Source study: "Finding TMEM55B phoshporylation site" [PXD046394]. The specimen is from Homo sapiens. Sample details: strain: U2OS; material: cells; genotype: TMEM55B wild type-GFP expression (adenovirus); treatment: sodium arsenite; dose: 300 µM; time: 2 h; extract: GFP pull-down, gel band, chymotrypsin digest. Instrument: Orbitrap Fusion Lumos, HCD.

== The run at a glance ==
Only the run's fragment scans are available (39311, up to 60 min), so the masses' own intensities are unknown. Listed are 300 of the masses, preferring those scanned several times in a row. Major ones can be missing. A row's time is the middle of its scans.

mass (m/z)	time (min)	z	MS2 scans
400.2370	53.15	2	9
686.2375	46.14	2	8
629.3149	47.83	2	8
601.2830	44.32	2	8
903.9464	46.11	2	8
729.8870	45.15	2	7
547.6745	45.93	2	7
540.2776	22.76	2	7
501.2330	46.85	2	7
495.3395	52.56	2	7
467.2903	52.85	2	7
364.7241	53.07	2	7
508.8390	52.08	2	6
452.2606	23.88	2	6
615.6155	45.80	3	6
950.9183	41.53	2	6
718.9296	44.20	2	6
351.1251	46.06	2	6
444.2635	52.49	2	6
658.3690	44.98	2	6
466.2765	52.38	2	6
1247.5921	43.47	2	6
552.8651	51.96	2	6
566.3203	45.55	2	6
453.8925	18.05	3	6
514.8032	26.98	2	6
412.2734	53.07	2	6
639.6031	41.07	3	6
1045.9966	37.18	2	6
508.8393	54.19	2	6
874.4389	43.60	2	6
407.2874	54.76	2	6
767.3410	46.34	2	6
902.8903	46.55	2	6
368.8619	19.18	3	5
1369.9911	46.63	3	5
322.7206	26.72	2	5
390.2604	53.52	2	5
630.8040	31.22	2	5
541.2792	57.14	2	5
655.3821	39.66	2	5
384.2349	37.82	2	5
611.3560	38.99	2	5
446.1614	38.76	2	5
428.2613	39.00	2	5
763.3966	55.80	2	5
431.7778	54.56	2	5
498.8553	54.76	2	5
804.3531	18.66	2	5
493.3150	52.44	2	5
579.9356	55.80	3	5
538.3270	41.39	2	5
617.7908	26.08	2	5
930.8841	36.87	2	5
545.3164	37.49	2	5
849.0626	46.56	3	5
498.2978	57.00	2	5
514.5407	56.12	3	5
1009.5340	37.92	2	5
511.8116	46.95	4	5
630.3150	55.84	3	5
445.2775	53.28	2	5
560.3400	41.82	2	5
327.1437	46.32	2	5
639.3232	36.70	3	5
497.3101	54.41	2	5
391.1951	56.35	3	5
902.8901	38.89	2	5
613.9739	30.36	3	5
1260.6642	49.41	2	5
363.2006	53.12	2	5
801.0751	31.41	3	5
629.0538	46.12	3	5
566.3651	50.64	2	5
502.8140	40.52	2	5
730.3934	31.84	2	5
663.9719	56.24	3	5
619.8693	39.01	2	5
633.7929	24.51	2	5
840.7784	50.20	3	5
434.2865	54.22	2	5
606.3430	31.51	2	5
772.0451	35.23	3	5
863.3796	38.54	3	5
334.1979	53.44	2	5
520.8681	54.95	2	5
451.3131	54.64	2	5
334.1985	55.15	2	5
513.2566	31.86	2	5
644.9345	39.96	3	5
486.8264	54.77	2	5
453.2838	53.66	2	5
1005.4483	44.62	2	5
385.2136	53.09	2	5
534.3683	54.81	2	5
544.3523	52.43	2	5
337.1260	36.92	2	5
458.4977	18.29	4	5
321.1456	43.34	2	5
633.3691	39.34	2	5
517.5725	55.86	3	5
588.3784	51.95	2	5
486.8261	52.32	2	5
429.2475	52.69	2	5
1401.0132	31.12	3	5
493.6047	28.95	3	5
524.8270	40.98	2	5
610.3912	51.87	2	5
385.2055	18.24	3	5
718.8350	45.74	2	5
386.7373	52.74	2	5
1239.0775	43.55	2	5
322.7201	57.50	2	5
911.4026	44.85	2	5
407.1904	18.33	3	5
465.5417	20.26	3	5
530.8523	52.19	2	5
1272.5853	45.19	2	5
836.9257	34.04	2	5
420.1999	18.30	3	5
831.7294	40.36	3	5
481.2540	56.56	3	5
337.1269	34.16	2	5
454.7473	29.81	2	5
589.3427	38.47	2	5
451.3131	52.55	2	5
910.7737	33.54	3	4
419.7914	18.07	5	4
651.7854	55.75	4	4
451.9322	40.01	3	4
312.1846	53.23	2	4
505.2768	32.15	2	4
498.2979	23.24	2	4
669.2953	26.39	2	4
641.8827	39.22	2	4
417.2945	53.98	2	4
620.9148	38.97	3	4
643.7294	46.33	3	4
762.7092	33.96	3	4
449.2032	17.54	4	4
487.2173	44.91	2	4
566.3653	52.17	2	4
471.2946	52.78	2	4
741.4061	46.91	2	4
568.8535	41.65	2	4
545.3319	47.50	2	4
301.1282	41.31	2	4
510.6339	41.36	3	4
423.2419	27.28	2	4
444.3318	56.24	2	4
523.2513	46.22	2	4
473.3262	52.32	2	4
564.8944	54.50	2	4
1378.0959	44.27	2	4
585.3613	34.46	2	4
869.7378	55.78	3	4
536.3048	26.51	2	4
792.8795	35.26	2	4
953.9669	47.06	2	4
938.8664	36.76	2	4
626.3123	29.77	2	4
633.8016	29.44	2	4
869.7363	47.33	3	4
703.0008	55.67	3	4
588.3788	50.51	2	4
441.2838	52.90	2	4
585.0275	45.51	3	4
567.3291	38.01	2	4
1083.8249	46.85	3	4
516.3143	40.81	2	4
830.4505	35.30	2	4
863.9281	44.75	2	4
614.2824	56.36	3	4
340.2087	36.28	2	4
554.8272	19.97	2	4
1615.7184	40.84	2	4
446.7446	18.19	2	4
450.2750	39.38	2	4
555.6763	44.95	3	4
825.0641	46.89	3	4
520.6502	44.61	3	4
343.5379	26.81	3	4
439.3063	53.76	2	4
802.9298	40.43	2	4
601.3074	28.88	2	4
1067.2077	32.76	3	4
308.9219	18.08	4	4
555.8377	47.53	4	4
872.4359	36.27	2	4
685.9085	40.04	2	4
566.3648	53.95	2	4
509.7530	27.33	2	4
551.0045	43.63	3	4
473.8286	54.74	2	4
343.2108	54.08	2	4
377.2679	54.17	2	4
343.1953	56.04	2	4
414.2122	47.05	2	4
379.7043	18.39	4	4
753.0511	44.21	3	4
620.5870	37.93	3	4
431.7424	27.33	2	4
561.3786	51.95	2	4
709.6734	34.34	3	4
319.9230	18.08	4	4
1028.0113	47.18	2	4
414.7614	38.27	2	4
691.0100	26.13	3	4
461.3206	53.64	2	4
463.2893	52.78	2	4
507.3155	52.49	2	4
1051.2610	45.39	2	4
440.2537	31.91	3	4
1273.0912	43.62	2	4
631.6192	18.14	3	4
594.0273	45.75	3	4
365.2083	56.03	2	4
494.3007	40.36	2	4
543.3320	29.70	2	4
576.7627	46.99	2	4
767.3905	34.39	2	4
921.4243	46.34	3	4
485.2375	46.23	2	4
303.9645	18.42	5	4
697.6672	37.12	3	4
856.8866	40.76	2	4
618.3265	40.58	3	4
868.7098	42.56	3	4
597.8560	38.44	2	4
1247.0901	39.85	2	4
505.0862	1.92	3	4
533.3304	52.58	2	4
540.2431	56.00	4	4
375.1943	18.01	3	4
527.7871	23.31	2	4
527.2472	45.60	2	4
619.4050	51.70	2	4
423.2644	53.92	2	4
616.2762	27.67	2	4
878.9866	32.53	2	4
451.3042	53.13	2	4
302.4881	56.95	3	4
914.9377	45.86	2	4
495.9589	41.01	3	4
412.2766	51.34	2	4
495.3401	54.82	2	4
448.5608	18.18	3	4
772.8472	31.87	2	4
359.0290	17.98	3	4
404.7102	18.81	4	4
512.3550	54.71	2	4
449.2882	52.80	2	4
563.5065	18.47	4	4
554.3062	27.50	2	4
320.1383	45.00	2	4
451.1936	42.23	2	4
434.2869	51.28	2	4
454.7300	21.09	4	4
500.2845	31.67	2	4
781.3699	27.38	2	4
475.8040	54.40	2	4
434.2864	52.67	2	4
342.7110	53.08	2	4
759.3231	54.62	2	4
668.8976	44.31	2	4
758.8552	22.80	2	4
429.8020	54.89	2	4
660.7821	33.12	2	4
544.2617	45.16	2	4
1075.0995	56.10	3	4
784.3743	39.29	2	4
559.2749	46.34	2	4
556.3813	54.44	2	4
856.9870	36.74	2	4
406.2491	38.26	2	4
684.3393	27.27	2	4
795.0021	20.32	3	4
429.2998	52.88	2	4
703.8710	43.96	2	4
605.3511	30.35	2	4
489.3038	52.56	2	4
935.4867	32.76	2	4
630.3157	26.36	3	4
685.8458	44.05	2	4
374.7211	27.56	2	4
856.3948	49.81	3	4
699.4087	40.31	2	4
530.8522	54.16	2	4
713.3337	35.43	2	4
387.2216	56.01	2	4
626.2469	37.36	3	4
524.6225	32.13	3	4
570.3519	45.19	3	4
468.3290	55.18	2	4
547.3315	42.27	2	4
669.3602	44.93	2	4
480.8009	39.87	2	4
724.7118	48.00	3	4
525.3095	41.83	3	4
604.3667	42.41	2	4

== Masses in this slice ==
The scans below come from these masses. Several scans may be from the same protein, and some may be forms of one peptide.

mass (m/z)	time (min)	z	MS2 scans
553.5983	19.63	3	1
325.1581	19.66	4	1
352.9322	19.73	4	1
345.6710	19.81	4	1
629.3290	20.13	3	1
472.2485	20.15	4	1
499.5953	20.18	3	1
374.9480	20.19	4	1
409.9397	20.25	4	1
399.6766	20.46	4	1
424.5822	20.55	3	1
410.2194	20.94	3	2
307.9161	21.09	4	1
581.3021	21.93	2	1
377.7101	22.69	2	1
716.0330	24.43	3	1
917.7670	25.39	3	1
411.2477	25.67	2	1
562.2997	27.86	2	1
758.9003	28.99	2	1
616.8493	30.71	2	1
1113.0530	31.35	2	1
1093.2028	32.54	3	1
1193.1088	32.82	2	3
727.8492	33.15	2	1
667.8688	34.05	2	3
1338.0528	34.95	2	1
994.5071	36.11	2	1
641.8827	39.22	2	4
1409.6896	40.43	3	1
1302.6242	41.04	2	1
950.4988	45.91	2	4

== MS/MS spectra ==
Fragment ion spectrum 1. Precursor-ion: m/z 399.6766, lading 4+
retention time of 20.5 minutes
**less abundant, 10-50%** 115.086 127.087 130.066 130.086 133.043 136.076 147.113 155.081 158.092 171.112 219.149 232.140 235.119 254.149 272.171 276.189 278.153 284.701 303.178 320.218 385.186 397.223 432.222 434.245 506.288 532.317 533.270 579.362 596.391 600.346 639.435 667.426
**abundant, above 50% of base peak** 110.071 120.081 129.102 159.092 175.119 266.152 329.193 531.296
What each peak is: 110.071 = imm H | 133.043 = imm C(cam) | 158.092 = y1-NH3 | 159.092 = imm W | 175.119 = y1 | 232.140 = y2 | 329.193 = y3
Interpretation: MESHPHTTC(+57.02)WPGR 0.90
Likely co-fragmented peptide: KRPTLAPGVMK, 3+, precursor 399.91. Ions: 147.113 = y1 | 278.153 = y2 | 434.245 = y4 | 531.296 = y5 | 596.391 = b5 | 667.426 = b6

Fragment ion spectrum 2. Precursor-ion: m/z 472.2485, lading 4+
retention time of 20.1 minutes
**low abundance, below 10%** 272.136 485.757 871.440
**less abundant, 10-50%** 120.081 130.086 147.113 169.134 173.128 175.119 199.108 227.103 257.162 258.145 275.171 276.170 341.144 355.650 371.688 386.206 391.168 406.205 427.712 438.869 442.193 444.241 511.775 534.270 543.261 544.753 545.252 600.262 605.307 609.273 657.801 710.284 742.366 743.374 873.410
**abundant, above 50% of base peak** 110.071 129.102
What each peak is: 110.071 = imm H | 175.119 = y1 | 272.136 = y5++ | 406.205 = y4 | 427.712 = y8-NH3++ | 485.757 = y9++ | 543.261 = y5 | 743.374 = y7 | 871.440 = y8
Interpretation: KLQESTQTVQSLHGSSR 0.90
Likely co-fragmented peptide: VPENTMHAMQQK, 3+, precursor 471.89. Ions: 147.113 = y1 | 275.171 = y2 | 534.270 = y4 | 605.307 = y5 | 742.366 = y6 | 873.410 = y7

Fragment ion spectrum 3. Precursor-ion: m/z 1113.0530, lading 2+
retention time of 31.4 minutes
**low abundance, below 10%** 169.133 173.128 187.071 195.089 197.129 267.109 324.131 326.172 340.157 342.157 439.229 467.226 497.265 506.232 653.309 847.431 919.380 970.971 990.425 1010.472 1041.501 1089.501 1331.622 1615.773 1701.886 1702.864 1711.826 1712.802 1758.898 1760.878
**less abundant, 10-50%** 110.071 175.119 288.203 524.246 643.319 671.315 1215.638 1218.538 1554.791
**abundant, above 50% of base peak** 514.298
What each peak is: 110.071 = imm H | 173.128 = a2 | 175.119 = y1 | 195.089 = internal HG | 267.109 = internal EH | 288.203 = y2 | 324.131 = internal EHG | 342.157 = internal HGF | 439.229 = a4 | 467.226 = b4 | 506.232 = b5-H2O | 514.298 = y4 | 524.246 = b5 | 643.319 = a6 | 653.309 = b6-H2O | 671.315 = b6 | 847.431 = y7 | 1010.472 = b9 | 1089.501 = b10-H2O | 1215.638 = y11 | 1554.791 = y14
Interpretation: TVEHGFPNQPSALAFDPELR 0.90

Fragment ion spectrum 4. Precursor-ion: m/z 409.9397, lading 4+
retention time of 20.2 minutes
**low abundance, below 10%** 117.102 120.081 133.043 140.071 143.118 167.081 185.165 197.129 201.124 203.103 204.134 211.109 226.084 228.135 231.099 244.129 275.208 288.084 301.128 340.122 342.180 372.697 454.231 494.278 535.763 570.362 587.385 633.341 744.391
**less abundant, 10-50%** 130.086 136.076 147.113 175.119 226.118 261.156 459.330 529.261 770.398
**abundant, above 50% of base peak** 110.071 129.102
What each peak is: 133.043 = imm C(cam) | 143.118 = a2 | 175.119 = y1
Interpretation: IGAVNC(+57.02)GDDRMLC(+57.02)R 0.55

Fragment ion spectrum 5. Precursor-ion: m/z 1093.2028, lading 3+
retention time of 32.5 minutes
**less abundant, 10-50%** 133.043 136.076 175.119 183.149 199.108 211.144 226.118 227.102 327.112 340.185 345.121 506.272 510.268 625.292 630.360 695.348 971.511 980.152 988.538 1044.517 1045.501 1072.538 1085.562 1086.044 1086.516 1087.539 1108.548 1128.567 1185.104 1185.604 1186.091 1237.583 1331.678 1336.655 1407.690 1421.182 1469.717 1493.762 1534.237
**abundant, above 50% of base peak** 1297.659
What each peak is: 133.043 = imm C(cam) | 136.076 = imm Y | 175.119 = y1 | 183.149 = a2 | 199.108 = internal PT | 211.144 = b2 | 226.118 = internal PQ | 227.102 = internal PE | 327.112 = internal PSC(+57.02)-H2O | 340.185 = b3 | 345.121 = internal PSC(+57.02) | 506.272 = y4 | 971.511 = y8-NH3 | 980.152 = y25+++ | 988.538 = y8 | 1087.539 = p-NH3+++ | 1128.567 = y19++ | 1185.104 = y20++ | 1185.604 = y20++ M+1 | 1297.659 = y22++ | 1421.182 = y24++ | 1469.717 = y25++ | 1534.237 = y26++
Interpretation: LPEPSC(+57.02)PQLATLTSQC(+57.02)LTYEPTQRPSFR 0.90

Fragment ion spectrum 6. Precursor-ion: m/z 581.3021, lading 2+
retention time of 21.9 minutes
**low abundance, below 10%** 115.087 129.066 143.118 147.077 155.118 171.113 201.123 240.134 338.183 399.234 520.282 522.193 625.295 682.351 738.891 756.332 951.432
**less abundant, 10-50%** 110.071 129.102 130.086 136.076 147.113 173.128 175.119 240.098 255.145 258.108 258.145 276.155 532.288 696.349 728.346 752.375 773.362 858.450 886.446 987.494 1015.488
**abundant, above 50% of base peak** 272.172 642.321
What each peak is: 129.102 = y1-H2O | 130.086 = y1-NH3 | 147.113 = y1 | 240.098 = internal EQ-H2O | 255.145 = b4-H2O++ | 258.108 = internal EQ | 258.145 = y2-H2O | 276.155 = y2 | 399.234 = b3 | 520.282 = y4 | 625.295 = b5-NH3 | 642.321 = b5 | 756.332 = b6-NH3 | 773.362 = b6 | 858.450 = a7 | 886.446 = b7 | 987.494 = a8 | 1015.488 = b8
Interpretation: RIEQDMLEK 0.99

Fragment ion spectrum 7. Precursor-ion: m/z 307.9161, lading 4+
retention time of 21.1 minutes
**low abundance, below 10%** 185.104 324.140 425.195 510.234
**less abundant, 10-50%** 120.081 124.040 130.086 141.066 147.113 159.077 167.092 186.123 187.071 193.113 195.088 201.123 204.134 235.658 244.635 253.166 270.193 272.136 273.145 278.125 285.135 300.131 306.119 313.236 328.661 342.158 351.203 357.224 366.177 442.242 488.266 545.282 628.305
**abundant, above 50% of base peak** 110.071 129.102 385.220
What each peak is: 110.071 = imm H | 120.081 = imm F | 129.102 = y1-H2O | 130.086 = y1-NH3 | 147.113 = y1 | 159.077 = internal GE-CO | 167.092 = internal GH-CO | 186.123 = y2-H2O | 187.071 = internal GE | 193.113 = b3++ | 195.088 = internal GH | 204.134 = y2 | 244.635 = y4++ | 253.166 = b2-NH3 | 270.193 = b2 | 272.136 = internal RD | 273.145 = y5++ | 285.135 = internal HF | 328.661 = y6-H2O++ | 342.158 = internal GHF | 351.203 = y3 | 357.224 = a3 | 366.177 = y7++ | 385.220 = b3 | 442.242 = internal RDLG | 488.266 = y4 | 545.282 = y5
Interpretation: IRDLGEGHFGK 0.99

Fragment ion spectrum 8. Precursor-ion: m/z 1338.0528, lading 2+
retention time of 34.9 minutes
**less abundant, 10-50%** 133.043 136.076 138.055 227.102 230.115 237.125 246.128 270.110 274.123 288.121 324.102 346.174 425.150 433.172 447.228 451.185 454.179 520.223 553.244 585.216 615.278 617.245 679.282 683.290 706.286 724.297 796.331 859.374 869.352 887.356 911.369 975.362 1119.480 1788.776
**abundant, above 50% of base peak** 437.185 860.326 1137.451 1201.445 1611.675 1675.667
What each peak is: 133.043 = imm C(cam) | 136.076 = imm Y | 227.102 = internal PE | 246.128 = internal C(+57.02)L-CO | 270.110 = b3-H2O | 274.123 = internal C(+57.02)L | 288.121 = b3 | 324.102 = internal YC(+57.02) | 346.174 = internal TFP | 425.150 = internal TYC(+57.02) | 433.172 = b4-H2O | 437.185 = internal YC(+57.02)L | 451.185 = b4 | 454.179 = y3 | 553.244 = y4-CH4SO | 585.216 = internal PEDGGE | 617.245 = y4 | 706.286 = b6-H2O | 724.297 = b6 | 796.331 = y7-CH4SO | 859.374 = a7 | 860.326 = y7 | 869.352 = b7-H2O | 887.356 = b7 | 975.362 = y8 | 1137.451 = y10-CH4SO | 1201.445 = y10 | 1611.675 = y14-CH4SO | 1675.667 = y14 | 1788.776 = y15
Interpretation: GETYC(+57.02)LYLPETFPEDGGEYM(+15.99)C(+57.02)K 0.90

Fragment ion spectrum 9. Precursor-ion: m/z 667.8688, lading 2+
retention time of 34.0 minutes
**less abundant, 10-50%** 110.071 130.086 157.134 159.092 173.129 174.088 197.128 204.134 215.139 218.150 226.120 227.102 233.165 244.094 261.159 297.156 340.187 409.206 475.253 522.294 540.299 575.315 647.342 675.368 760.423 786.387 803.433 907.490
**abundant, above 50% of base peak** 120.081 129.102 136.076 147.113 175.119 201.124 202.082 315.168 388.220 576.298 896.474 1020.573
What each peak is: 120.081 = imm F | 129.102 = y1-H2O | 130.086 = y1-NH3 | 147.113 = y1 | 174.088 = a2 | 201.124 = y2-NH3 | 202.082 = b2 | 218.150 = y2 | 233.165 = internal LF-CO | 261.159 = internal LF | 297.156 = b3-H2O | 315.168 = b3 | 575.315 = b5 | 647.342 = y6 | 760.423 = y7 | 907.490 = y8 | 1020.573 = y9
Interpretation: NSILFLNSLDAK 0.99
Likely co-fragmented peptide: IPEISIQDMTAQVTSPSGK, 3+, precursor 668.01. Ions: 204.134 = y2 | 340.187 = b3 | 388.220 = y4 | 475.253 = y5 | 576.298 = y6 | 675.368 = y7 | 896.474 = b8

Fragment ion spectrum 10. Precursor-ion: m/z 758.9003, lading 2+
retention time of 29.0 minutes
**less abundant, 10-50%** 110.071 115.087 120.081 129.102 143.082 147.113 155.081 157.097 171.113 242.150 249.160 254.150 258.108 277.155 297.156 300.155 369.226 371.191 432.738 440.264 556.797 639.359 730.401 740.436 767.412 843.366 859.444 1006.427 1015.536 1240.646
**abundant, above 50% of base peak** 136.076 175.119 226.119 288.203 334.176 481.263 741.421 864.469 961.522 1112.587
What each peak is: 110.071 = imm H | 120.081 = imm F | 136.076 = imm Y | 175.119 = y1 | 226.119 = internal GAP | 249.160 = a2 | 254.150 = internal PGV | 277.155 = b2 | 334.176 = b3 | 556.797 = y10++ | 730.401 = y6 | 859.444 = y7 | 1015.536 = y9 | 1112.587 = y10 | 1240.646 = y12
Interpretation: IYGAPGVEFTGLHR 0.99
Likely co-fragmented peptide: AAAPQAWAGPMEEPPQAQAPPR, 3+, precursor 757.70. Ions: 143.082 = b2 | 369.226 = y3 | 440.264 = y4 | 639.359 = y6 | 767.412 = y7 | 864.469 = y8 | 961.522 = y9

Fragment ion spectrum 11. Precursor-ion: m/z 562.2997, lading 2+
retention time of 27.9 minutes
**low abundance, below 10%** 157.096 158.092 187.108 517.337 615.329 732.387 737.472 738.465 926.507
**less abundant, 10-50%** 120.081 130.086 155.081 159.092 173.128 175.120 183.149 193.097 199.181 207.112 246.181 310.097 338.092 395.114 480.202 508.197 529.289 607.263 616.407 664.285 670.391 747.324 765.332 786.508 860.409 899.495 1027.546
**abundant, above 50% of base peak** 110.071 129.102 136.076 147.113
What each peak is: 110.071 = imm H | 129.102 = y1-H2O | 130.086 = y1-NH3 | 147.113 = y1 | 157.096 = internal VG | 246.181 = y2 | 310.097 = a3 | 338.092 = b3 | 395.114 = b4 | 480.202 = a5 | 508.197 = b5 | 517.337 = y5 | 607.263 = b6 | 616.407 = y6 | 664.285 = b7 | 747.324 = b8-H2O | 765.332 = b8 | 786.508 = y8 | 860.409 = b9-H2O
Interpretation: C(+39.99)GHGIVGTIVK 0.70

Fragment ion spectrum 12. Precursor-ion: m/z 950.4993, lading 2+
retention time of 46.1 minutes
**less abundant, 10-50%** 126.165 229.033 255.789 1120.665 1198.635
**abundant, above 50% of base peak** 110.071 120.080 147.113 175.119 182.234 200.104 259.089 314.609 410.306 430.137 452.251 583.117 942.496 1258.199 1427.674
What each peak is: -
Interpretation: unknown

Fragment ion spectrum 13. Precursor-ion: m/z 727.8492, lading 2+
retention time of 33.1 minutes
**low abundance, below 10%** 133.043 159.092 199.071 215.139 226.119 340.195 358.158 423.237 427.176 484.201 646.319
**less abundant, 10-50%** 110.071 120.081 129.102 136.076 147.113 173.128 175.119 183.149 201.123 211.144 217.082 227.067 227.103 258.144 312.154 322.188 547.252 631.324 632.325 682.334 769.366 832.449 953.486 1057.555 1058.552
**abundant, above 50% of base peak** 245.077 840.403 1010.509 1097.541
What each peak is: 120.081 = imm F | 133.043 = imm C(cam) | 173.128 = internal IS-CO | 175.119 = y1 | 201.123 = internal IS | 217.082 = a2 | 227.067 = b2-H2O | 245.077 = b2 | 258.144 = internal ISG | 358.158 = b3 | 423.237 = y3 | 484.201 = b5-H2O | 682.334 = y5 | 769.366 = y6 | 840.403 = y7 | 953.486 = y8 | 1010.509 = y9 | 1097.541 = y10
Interpretation: EDISGIASC(+57.02)VFTR 0.99

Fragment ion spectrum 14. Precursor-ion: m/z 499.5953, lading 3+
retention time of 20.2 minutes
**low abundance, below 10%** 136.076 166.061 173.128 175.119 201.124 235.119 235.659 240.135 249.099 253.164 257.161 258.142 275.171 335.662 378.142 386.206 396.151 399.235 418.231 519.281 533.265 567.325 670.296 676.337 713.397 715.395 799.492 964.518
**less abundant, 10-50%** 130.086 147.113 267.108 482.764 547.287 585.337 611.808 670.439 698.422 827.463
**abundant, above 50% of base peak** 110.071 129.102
What each peak is: 110.071 = imm H | 129.102 = y1-H2O | 130.086 = y1-NH3 | 147.113 = y1 | 173.128 = internal SL-CO | 201.124 = internal SL | 249.099 = internal EH-H2O | 253.164 = b2-NH3 | 257.161 = y2-H2O | 258.142 = y2-NH3 | 267.108 = internal EH | 275.171 = y2 | 335.662 = y5++ | 378.142 = internal EHE-H2O | 386.206 = y3-H2O | 396.151 = internal EHE | 399.235 = b3 | 482.764 = b8++ | 547.287 = b9++ | 567.325 = b5-H2O | 585.337 = b5 | 611.808 = b10++ | 698.422 = b6 | 827.463 = b7 | 964.518 = b8
Interpretation: LREVSLEHEEQK 0.99

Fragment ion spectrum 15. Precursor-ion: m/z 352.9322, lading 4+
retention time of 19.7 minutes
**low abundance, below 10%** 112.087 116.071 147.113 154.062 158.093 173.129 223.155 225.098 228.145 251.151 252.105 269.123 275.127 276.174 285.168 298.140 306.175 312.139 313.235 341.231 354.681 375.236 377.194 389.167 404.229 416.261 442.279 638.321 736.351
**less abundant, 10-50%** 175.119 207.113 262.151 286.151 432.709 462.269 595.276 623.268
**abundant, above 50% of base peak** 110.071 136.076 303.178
What each peak is: 110.071 = imm H | 112.087 = imm R-NH3 | 136.076 = imm Y | 158.093 = y1-NH3 | 175.119 = y1 | 207.113 = a2 | 223.155 = internal HI-CO | 251.151 = internal HI | 275.127 = internal HH | 285.168 = y2-H2O | 286.151 = y2-NH3 | 303.178 = y2 | 312.139 = b5++ | 389.167 = internal NHH | 416.261 = y3 | 432.709 = b7++ | 595.276 = a5 | 623.268 = b5 | 736.351 = b6
Interpretation: AYNHHIQELQR 0.99
Likely co-fragmented peptide: RALTHIDHSLSR, 4+, precursor 352.20. Ions: 228.145 = b2 | 262.151 = y2 | 341.231 = b3 | 375.236 = y3 | 442.279 = b4 | 462.269 = y4

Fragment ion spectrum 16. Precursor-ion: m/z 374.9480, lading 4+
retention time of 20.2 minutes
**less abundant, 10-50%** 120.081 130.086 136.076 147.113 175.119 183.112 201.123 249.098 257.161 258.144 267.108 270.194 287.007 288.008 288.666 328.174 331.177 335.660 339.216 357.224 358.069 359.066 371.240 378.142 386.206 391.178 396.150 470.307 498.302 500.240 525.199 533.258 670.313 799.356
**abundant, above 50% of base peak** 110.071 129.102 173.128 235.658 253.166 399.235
The same neutral mass as scan 14, in a different charge state and at about the same time. The peaks in common include scan 14's b3, y1 and y5++.
What each peak is: 110.071 = imm H | 129.102 = y1-H2O | 130.086 = y1-NH3 | 147.113 = y1 | 173.128 = internal SL-CO | 183.112 = internal SL-H2O | 201.123 = internal SL | 249.098 = internal EH-H2O | 253.166 = b2-NH3 | 257.161 = y2-H2O | 258.144 = y2-NH3 | 267.108 = internal EH | 270.194 = b2 | 335.660 = y5++ | 371.240 = a3 | 378.142 = internal EHE-H2O | 386.206 = y3-H2O | 391.178 = y6-H2O++ | 396.150 = internal EHE | 399.235 = b3 | 470.307 = a4 | 498.302 = b4 | 500.240 = y8++ | 533.258 = y4 | 670.313 = y5 | 799.356 = y6
Interpretation: LREVSLEHEEQK 0.99

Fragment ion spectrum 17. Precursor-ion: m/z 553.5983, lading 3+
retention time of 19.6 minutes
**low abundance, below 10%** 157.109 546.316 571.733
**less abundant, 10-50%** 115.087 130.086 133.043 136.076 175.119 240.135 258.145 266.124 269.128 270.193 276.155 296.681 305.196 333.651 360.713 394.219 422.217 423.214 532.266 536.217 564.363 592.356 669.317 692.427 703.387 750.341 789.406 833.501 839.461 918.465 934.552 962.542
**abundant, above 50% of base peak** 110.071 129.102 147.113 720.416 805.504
What each peak is: 110.071 = imm H | 129.102 = y1-H2O | 130.086 = y1-NH3 | 147.113 = y1 | 240.135 = internal VGT-H2O | 258.145 = internal VGT | 269.128 = b4++ | 333.651 = b5++ | 423.214 = b3 | 532.266 = p-CH4SO+++ | 536.217 = b8++ | 571.733 = b9++
Interpretation: ERHNEM(+15.99)EEAVGTIK 0.90

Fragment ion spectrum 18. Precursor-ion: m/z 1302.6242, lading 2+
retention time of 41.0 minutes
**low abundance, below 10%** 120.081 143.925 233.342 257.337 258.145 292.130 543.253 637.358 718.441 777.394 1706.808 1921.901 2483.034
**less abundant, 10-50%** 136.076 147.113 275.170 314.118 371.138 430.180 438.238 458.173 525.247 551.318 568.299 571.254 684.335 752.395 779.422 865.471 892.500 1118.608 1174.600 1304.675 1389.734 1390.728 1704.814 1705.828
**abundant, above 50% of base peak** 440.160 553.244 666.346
What each peak is: 136.076 = imm Y | 147.113 = y1 | 258.145 = y2-NH3 | 275.170 = y2 | 292.130 = internal YQ | 314.118 = b3 | 371.138 = b4 | 438.238 = y3 | 440.160 = b5-H2O | 458.173 = b5 | 551.318 = y4 | 553.244 = b6-H2O | 568.299 = internal PELID | 571.254 = b6 | 637.358 = internal PSPELI | 666.346 = y5 | 684.335 = b7 | 779.422 = y6 | 892.500 = y7 | 1118.608 = y9 | 1389.734 = y12 | 1390.728 = y12 M+1 | 1704.814 = y15 | 1705.828 = y15 M+1
Interpretation: C(+39.99)AVGSILSEGEESPSPELIDLYQK 0.70

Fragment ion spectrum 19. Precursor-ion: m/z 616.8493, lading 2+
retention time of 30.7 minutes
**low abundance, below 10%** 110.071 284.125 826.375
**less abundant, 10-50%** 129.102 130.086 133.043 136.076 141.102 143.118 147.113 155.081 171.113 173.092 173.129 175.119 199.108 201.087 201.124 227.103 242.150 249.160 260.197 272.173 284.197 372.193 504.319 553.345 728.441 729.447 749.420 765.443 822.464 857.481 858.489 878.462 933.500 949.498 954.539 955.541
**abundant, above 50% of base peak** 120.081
What each peak is: 120.081 = imm F | 129.102 = y1-H2O | 130.086 = y1-NH3 | 143.118 = a2 | 147.113 = y1 | 171.113 = b2 | 173.092 = internal AE-CO | 201.087 = internal AE | 242.150 = internal GLA | 260.197 = y2 | 284.197 = b3 | 504.319 = y4 | 749.420 = y7 | 878.462 = y8 | 949.498 = y9
Interpretation: LGLAEGTSPFIK 0.99

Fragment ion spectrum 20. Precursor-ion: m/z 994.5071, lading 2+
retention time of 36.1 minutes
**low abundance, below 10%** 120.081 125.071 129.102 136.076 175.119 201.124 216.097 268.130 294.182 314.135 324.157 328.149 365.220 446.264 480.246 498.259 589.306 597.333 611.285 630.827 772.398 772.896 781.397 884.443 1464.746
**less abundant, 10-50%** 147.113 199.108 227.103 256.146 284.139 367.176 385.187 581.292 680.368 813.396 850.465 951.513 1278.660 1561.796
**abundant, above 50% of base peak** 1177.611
What each peak is: 120.081 = imm F | 129.102 = y1-H2O | 147.113 = y1 | 199.108 = internal TP | 201.124 = b2 | 227.103 = internal PE | 256.146 = internal PW-CO | 284.139 = internal PW | 294.182 = y2 | 314.135 = internal SPE | 324.157 = internal PEP | 328.149 = internal TPE | 365.220 = y3 | 367.176 = internal PWT-H2O | 385.187 = internal PWT | 480.246 = y4 | 498.259 = internal PETGL | 581.292 = y5 | 589.306 = y11++ | 611.285 = internal PEPWT | 630.827 = y12-H2O++ | 680.368 = y6 | 772.398 = y14-H2O++ | 772.896 = y14-NH3++ | 781.397 = y14++ | 850.465 = y8 | 951.513 = y9 | 1177.611 = y11 | 1278.660 = y12 | 1464.746 = y13 | 1561.796 = y14
Interpretation: LSPEPWTPETGLVTDAFK 0.99

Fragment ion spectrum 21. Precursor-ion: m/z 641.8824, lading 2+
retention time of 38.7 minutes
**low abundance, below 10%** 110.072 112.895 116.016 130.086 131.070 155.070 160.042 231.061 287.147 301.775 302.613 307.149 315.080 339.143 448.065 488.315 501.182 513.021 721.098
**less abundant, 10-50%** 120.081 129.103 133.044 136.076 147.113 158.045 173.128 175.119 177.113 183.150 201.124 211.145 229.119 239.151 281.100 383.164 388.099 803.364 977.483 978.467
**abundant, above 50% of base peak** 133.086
What each peak is: -
Interpretation: not identified

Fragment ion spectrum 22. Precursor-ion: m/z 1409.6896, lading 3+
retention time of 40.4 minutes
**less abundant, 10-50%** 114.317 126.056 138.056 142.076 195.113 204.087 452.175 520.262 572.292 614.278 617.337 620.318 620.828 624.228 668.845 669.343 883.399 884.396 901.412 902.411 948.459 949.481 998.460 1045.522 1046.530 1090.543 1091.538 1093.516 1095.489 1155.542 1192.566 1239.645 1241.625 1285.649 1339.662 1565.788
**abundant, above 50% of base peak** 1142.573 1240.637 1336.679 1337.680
What each peak is: -
Interpretation: unassigned

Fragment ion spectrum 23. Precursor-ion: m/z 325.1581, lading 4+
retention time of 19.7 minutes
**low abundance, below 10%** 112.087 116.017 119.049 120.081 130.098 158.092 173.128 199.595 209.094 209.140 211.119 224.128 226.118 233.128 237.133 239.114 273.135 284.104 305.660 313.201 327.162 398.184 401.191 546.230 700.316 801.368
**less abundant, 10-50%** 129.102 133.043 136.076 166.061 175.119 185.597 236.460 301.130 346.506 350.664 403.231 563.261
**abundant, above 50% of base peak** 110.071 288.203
What each peak is: -
Interpretation: no peptide assigned

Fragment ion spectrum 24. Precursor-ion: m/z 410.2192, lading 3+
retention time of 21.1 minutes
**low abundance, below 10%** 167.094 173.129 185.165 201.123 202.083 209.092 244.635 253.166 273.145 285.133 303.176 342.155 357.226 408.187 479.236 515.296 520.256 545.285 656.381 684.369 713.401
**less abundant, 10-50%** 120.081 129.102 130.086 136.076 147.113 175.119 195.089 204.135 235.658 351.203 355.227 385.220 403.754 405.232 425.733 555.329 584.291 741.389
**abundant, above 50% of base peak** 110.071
The same neutral mass as scan 7, in a different charge state and at about the same time. Shared peaks include scan 7's b3, y1, y2, y3, y4++, y5 and y5++.
What each peak is: 110.071 = imm H | 120.081 = imm F | 129.102 = y1-H2O | 130.086 = y1-NH3 | 147.113 = y1 | 167.094 = internal GH-CO | 195.089 = internal GH | 204.135 = y2 | 244.635 = y4++ | 253.166 = b2-NH3 | 273.145 = y5++ | 285.133 = internal HF | 342.155 = internal GHF | 351.203 = y3 | 357.226 = a3 | 385.220 = b3 | 545.285 = y5 | 555.329 = b5 | 684.369 = b6 | 741.389 = b7
Interpretation: IRDLGEGHFGK 0.99

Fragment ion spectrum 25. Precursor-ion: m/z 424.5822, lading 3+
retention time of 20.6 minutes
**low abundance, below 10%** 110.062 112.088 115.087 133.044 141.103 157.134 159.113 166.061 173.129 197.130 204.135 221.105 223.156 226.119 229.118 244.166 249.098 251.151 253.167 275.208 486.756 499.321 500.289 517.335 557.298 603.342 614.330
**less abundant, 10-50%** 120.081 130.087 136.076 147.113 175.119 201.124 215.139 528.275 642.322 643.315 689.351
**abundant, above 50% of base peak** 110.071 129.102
What each peak is: 112.088 = imm R-NH3 | 129.102 = y1-H2O | 130.087 = y1-NH3 | 147.113 = y1 | 253.167 = b2-NH3 | 275.208 = y2 | 499.321 = y4-H2O | 517.335 = y4 | 528.275 = b4 | 614.330 = a5 | 642.322 = b5
Interpretation: LREENLELKK 0.99

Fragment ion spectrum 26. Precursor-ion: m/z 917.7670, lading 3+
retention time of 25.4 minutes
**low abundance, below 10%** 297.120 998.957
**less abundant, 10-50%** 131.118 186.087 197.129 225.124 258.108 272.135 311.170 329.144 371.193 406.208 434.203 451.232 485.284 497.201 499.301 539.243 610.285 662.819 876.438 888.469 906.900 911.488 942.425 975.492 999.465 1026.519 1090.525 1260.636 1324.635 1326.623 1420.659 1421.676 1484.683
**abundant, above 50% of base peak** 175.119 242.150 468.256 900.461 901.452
What each peak is: 175.119 = y1 | 225.124 = b2-NH3 | 242.150 = b2 | 329.144 = internal QEA | 371.193 = b3 | 499.301 = y4 | 539.243 = b5-NH3 | 610.285 = b6-NH3 | 662.819 = y11++ | 906.900 = y15++ | 942.425 = y16++ | 975.492 = y8 | 998.957 = y17++ | 999.465 = y17++ M+1 | 1026.519 = y9-CH4SO | 1090.525 = y9 | 1260.636 = y11-CH4SO | 1324.635 = y11 | 1420.659 = y12-CH4SO | 1484.683 = y12
Interpretation: LQEANAQLAEQAC(+57.02)PHDVEM(+15.99)TPVQR 0.99

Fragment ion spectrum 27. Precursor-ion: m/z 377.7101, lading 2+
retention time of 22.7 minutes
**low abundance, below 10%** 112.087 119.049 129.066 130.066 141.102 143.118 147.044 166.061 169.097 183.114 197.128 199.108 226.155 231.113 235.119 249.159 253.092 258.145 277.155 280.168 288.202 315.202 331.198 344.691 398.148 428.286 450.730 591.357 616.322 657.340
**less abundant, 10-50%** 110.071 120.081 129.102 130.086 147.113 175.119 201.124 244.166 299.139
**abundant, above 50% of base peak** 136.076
What each peak is: -
Interpretation: no reliable match

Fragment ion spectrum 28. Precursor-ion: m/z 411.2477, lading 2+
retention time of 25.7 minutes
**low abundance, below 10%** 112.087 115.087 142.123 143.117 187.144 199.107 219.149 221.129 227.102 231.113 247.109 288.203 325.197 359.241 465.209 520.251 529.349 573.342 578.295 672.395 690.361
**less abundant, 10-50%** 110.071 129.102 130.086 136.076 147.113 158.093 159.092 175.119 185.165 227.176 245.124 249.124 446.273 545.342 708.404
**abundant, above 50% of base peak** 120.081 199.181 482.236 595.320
What each peak is: 112.087 = imm R-NH3 | 136.076 = imm Y | 158.093 = y1-NH3 | 175.119 = y1 | 199.181 = a2 | 227.176 = b2 | 245.124 = y2-NH3 | 465.209 = y4-NH3 | 482.236 = y4 | 578.295 = y5-NH3 | 595.320 = y5 | 708.404 = y6
Interpretation: ILIGYSR 0.95

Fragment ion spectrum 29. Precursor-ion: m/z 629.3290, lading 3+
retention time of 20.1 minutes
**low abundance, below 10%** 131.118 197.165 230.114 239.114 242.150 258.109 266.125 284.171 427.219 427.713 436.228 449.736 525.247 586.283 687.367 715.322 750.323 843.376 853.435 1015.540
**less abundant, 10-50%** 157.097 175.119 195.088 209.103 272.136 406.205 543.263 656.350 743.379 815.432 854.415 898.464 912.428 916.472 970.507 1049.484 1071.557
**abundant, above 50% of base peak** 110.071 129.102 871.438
Same neutral mass as scan 2, in a different charge state and at about the same time. Shared peaks include scan 2's y1, y4, y5, y5++, y7 and y8.
What each peak is: 110.071 = imm H | 175.119 = y1 | 195.088 = internal HG | 230.114 = internal TQ | 242.150 = internal LQ | 258.109 = internal QE | 272.136 = y5++ | 406.205 = y4 | 427.219 = y8-H2O++ | 427.713 = y8-NH3++ | 436.228 = y8++ | 449.736 = b8-H2O++ | 525.247 = y5-H2O | 543.263 = y5 | 656.350 = y6 | 687.367 = b6 | 743.379 = y7 | 815.432 = b7 | 853.435 = y8-H2O | 854.415 = y8-NH3 | 871.438 = y8 | 898.464 = b8-H2O | 916.472 = b8 | 970.507 = y9 | 1015.540 = b9 | 1071.557 = y10
Interpretation: KLQESTQTVQSLHGSSR 0.99

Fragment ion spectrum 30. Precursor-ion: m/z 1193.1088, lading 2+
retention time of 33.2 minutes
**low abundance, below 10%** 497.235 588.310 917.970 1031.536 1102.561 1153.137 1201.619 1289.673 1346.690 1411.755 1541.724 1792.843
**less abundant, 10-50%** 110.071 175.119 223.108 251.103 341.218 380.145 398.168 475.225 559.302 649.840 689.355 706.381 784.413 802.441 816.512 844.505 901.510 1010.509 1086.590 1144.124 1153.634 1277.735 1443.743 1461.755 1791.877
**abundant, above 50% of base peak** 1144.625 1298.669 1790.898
What each peak is: -
Interpretation: unidentified

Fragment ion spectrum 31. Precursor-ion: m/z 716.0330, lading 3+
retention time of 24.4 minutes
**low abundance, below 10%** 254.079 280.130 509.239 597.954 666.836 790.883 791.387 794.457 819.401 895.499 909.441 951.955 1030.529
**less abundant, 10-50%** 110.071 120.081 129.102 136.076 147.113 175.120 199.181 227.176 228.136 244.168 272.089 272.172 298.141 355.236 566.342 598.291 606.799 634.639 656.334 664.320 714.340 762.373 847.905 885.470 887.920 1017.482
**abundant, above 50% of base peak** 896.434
What each peak is: 175.120 = y1 | 199.181 = a2 | 227.176 = b2 | 272.172 = y2 | 355.236 = b3 | 597.954 = y19+++ | 598.291 = y12-NH3++ | 606.799 = y12++ | 656.334 = y13++ | 762.373 = y15++ | 790.883 = y16++ | 791.387 = y16++ M+1 | 819.401 = y17++ | 847.905 = y18++ | 887.920 = y19-NH3++ | 896.434 = y19++ | 909.441 = y8-NH3 | 951.955 = y20-NH3++
Interpretation: LLQPGGGPDVGTGAPRPGC(+57.02)SPR 0.90

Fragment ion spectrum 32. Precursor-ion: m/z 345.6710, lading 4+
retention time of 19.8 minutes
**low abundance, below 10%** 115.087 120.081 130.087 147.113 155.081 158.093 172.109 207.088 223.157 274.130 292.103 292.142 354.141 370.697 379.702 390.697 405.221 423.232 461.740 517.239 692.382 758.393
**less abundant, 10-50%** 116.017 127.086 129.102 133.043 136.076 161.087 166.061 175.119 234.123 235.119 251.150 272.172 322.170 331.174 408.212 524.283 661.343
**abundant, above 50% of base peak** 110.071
What each peak is: 110.071 = imm H | 120.081 = imm F | 127.086 = internal PG-CO | 133.043 = imm C(cam) | 155.081 = internal PG | 158.093 = y1-NH3 | 175.119 = y1 | 223.157 = a2 | 235.119 = internal HP | 251.150 = b2 | 292.142 = internal HPG | 322.170 = y5-H2O++ | 331.174 = y5++ | 370.697 = y6-H2O++ | 379.702 = y6++ | 405.221 = b4 | 408.212 = y7++ | 423.232 = y3 | 524.283 = y4 | 661.343 = y5 | 758.393 = y6
Interpretation: LHPGC(+57.02)GPHTTFR 0.99

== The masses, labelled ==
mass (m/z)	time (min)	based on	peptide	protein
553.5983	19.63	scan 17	ERHNEM(+15.99)EEAVGTIK	CDC42BPB
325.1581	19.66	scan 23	unknown	-
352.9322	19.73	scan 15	AYNHHIQELQR	VPS18
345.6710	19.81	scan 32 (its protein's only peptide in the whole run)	LHPGC(+57.02)GPHTTFR	USP19 (rests on one peptide)
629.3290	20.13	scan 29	KLQESTQTVQSLHGSSR	CDC42BPB
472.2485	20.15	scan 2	KLQESTQTVQSLHGSSR	CDC42BPB
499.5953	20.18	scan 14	LREVSLEHEEQK	CIT
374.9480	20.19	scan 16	LREVSLEHEEQK	CIT
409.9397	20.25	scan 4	IGAVNC(+57.02)GDDRMLC(+57.02)R (uncertain)	DNAJC10, if the peptide is right
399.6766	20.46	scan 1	MESHPHTTC(+57.02)WPGR	CIT
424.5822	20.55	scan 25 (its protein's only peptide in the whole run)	LREENLELKK	TNIP1 (rests on one peptide)
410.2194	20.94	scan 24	IRDLGEGHFGK	JAK1 (or a close relative)
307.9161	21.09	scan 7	IRDLGEGHFGK	JAK1 (or a close relative)
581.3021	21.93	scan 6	RIEQDMLEK	NEXN
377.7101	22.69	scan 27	unknown	-
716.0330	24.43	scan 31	LLQPGGGPDVGTGAPRPGC(+57.02)SPR	TOR4A
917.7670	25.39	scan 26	LQEANAQLAEQAC(+57.02)PHDVEM(+15.99)TPVQR	LLGL1
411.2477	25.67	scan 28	ILIGYSR	LLGL1 (or a close relative)
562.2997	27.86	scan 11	C(+39.99)GHGIVGTIVK (uncertain)	PDLIM4, if the peptide is right
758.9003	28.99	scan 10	IYGAPGVEFTGLHR	LLGL1
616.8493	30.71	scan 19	LGLAEGTSPFIK	TYK2
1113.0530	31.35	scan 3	TVEHGFPNQPSALAFDPELR	LLGL1
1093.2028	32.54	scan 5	LPEPSC(+57.02)PQLATLTSQC(+57.02)LTYEPTQRPSFR	TYK2
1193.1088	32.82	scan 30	unknown	-
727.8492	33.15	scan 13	EDISGIASC(+57.02)VFTR	LLGL1
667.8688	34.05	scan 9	NSILFLNSLDAK	DNAJC10
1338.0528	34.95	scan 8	GETYC(+57.02)LYLPETFPEDGGEYM(+15.99)C(+57.02)K	NEXN
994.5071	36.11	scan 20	LSPEPWTPETGLVTDAFK	ACSL3 (or a close relative)
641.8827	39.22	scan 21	probably a PEG-type polymer or detergent, one of a series 44.026 Da apart in neutral mass	-
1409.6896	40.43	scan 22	unknown	-
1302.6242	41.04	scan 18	C(+39.99)AVGSILSEGEESPSPELIDLYQK (uncertain)	TEX264, if the peptide is right
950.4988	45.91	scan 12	unknown	-

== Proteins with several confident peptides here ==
- Scans 1, 14 and 16: 2 peptides of Citron Rho-interacting kinase (CIT, O14578). These scans cover residues 858-869 and 1527-1539 of its 2027 residues.
- Scans 2, 17 and 29: 2 peptides of Serine/threonine-protein kinase MRCK beta (CDC42BPB, Q9Y5S2). These scans cover residues 460-476 and 746-759 of its 1711 residues.
- Scans 3, 10, 13, 26 and 28: 5 peptides of Lethal(2) giant larvae protein homolog 1 (LLGL1, Q15334). These scans cover residues 28-47, 60-73, 211-217, 685-708 and 907-919 of its 1064 residues. 1 of the peptides could also come from a close relative.
- Scans 5 and 19: 2 peptides of Non-receptor tyrosine-protein kinase TYK2 (TYK2, P29597). These scans cover residues 745-756 and 833-860 of its 1187 residues.
- Scans 6 and 8: 2 peptides of Nexilin (NEXN, Q0ZGT2). These scans cover residues 128-136 and 634-655 of its 675 residues.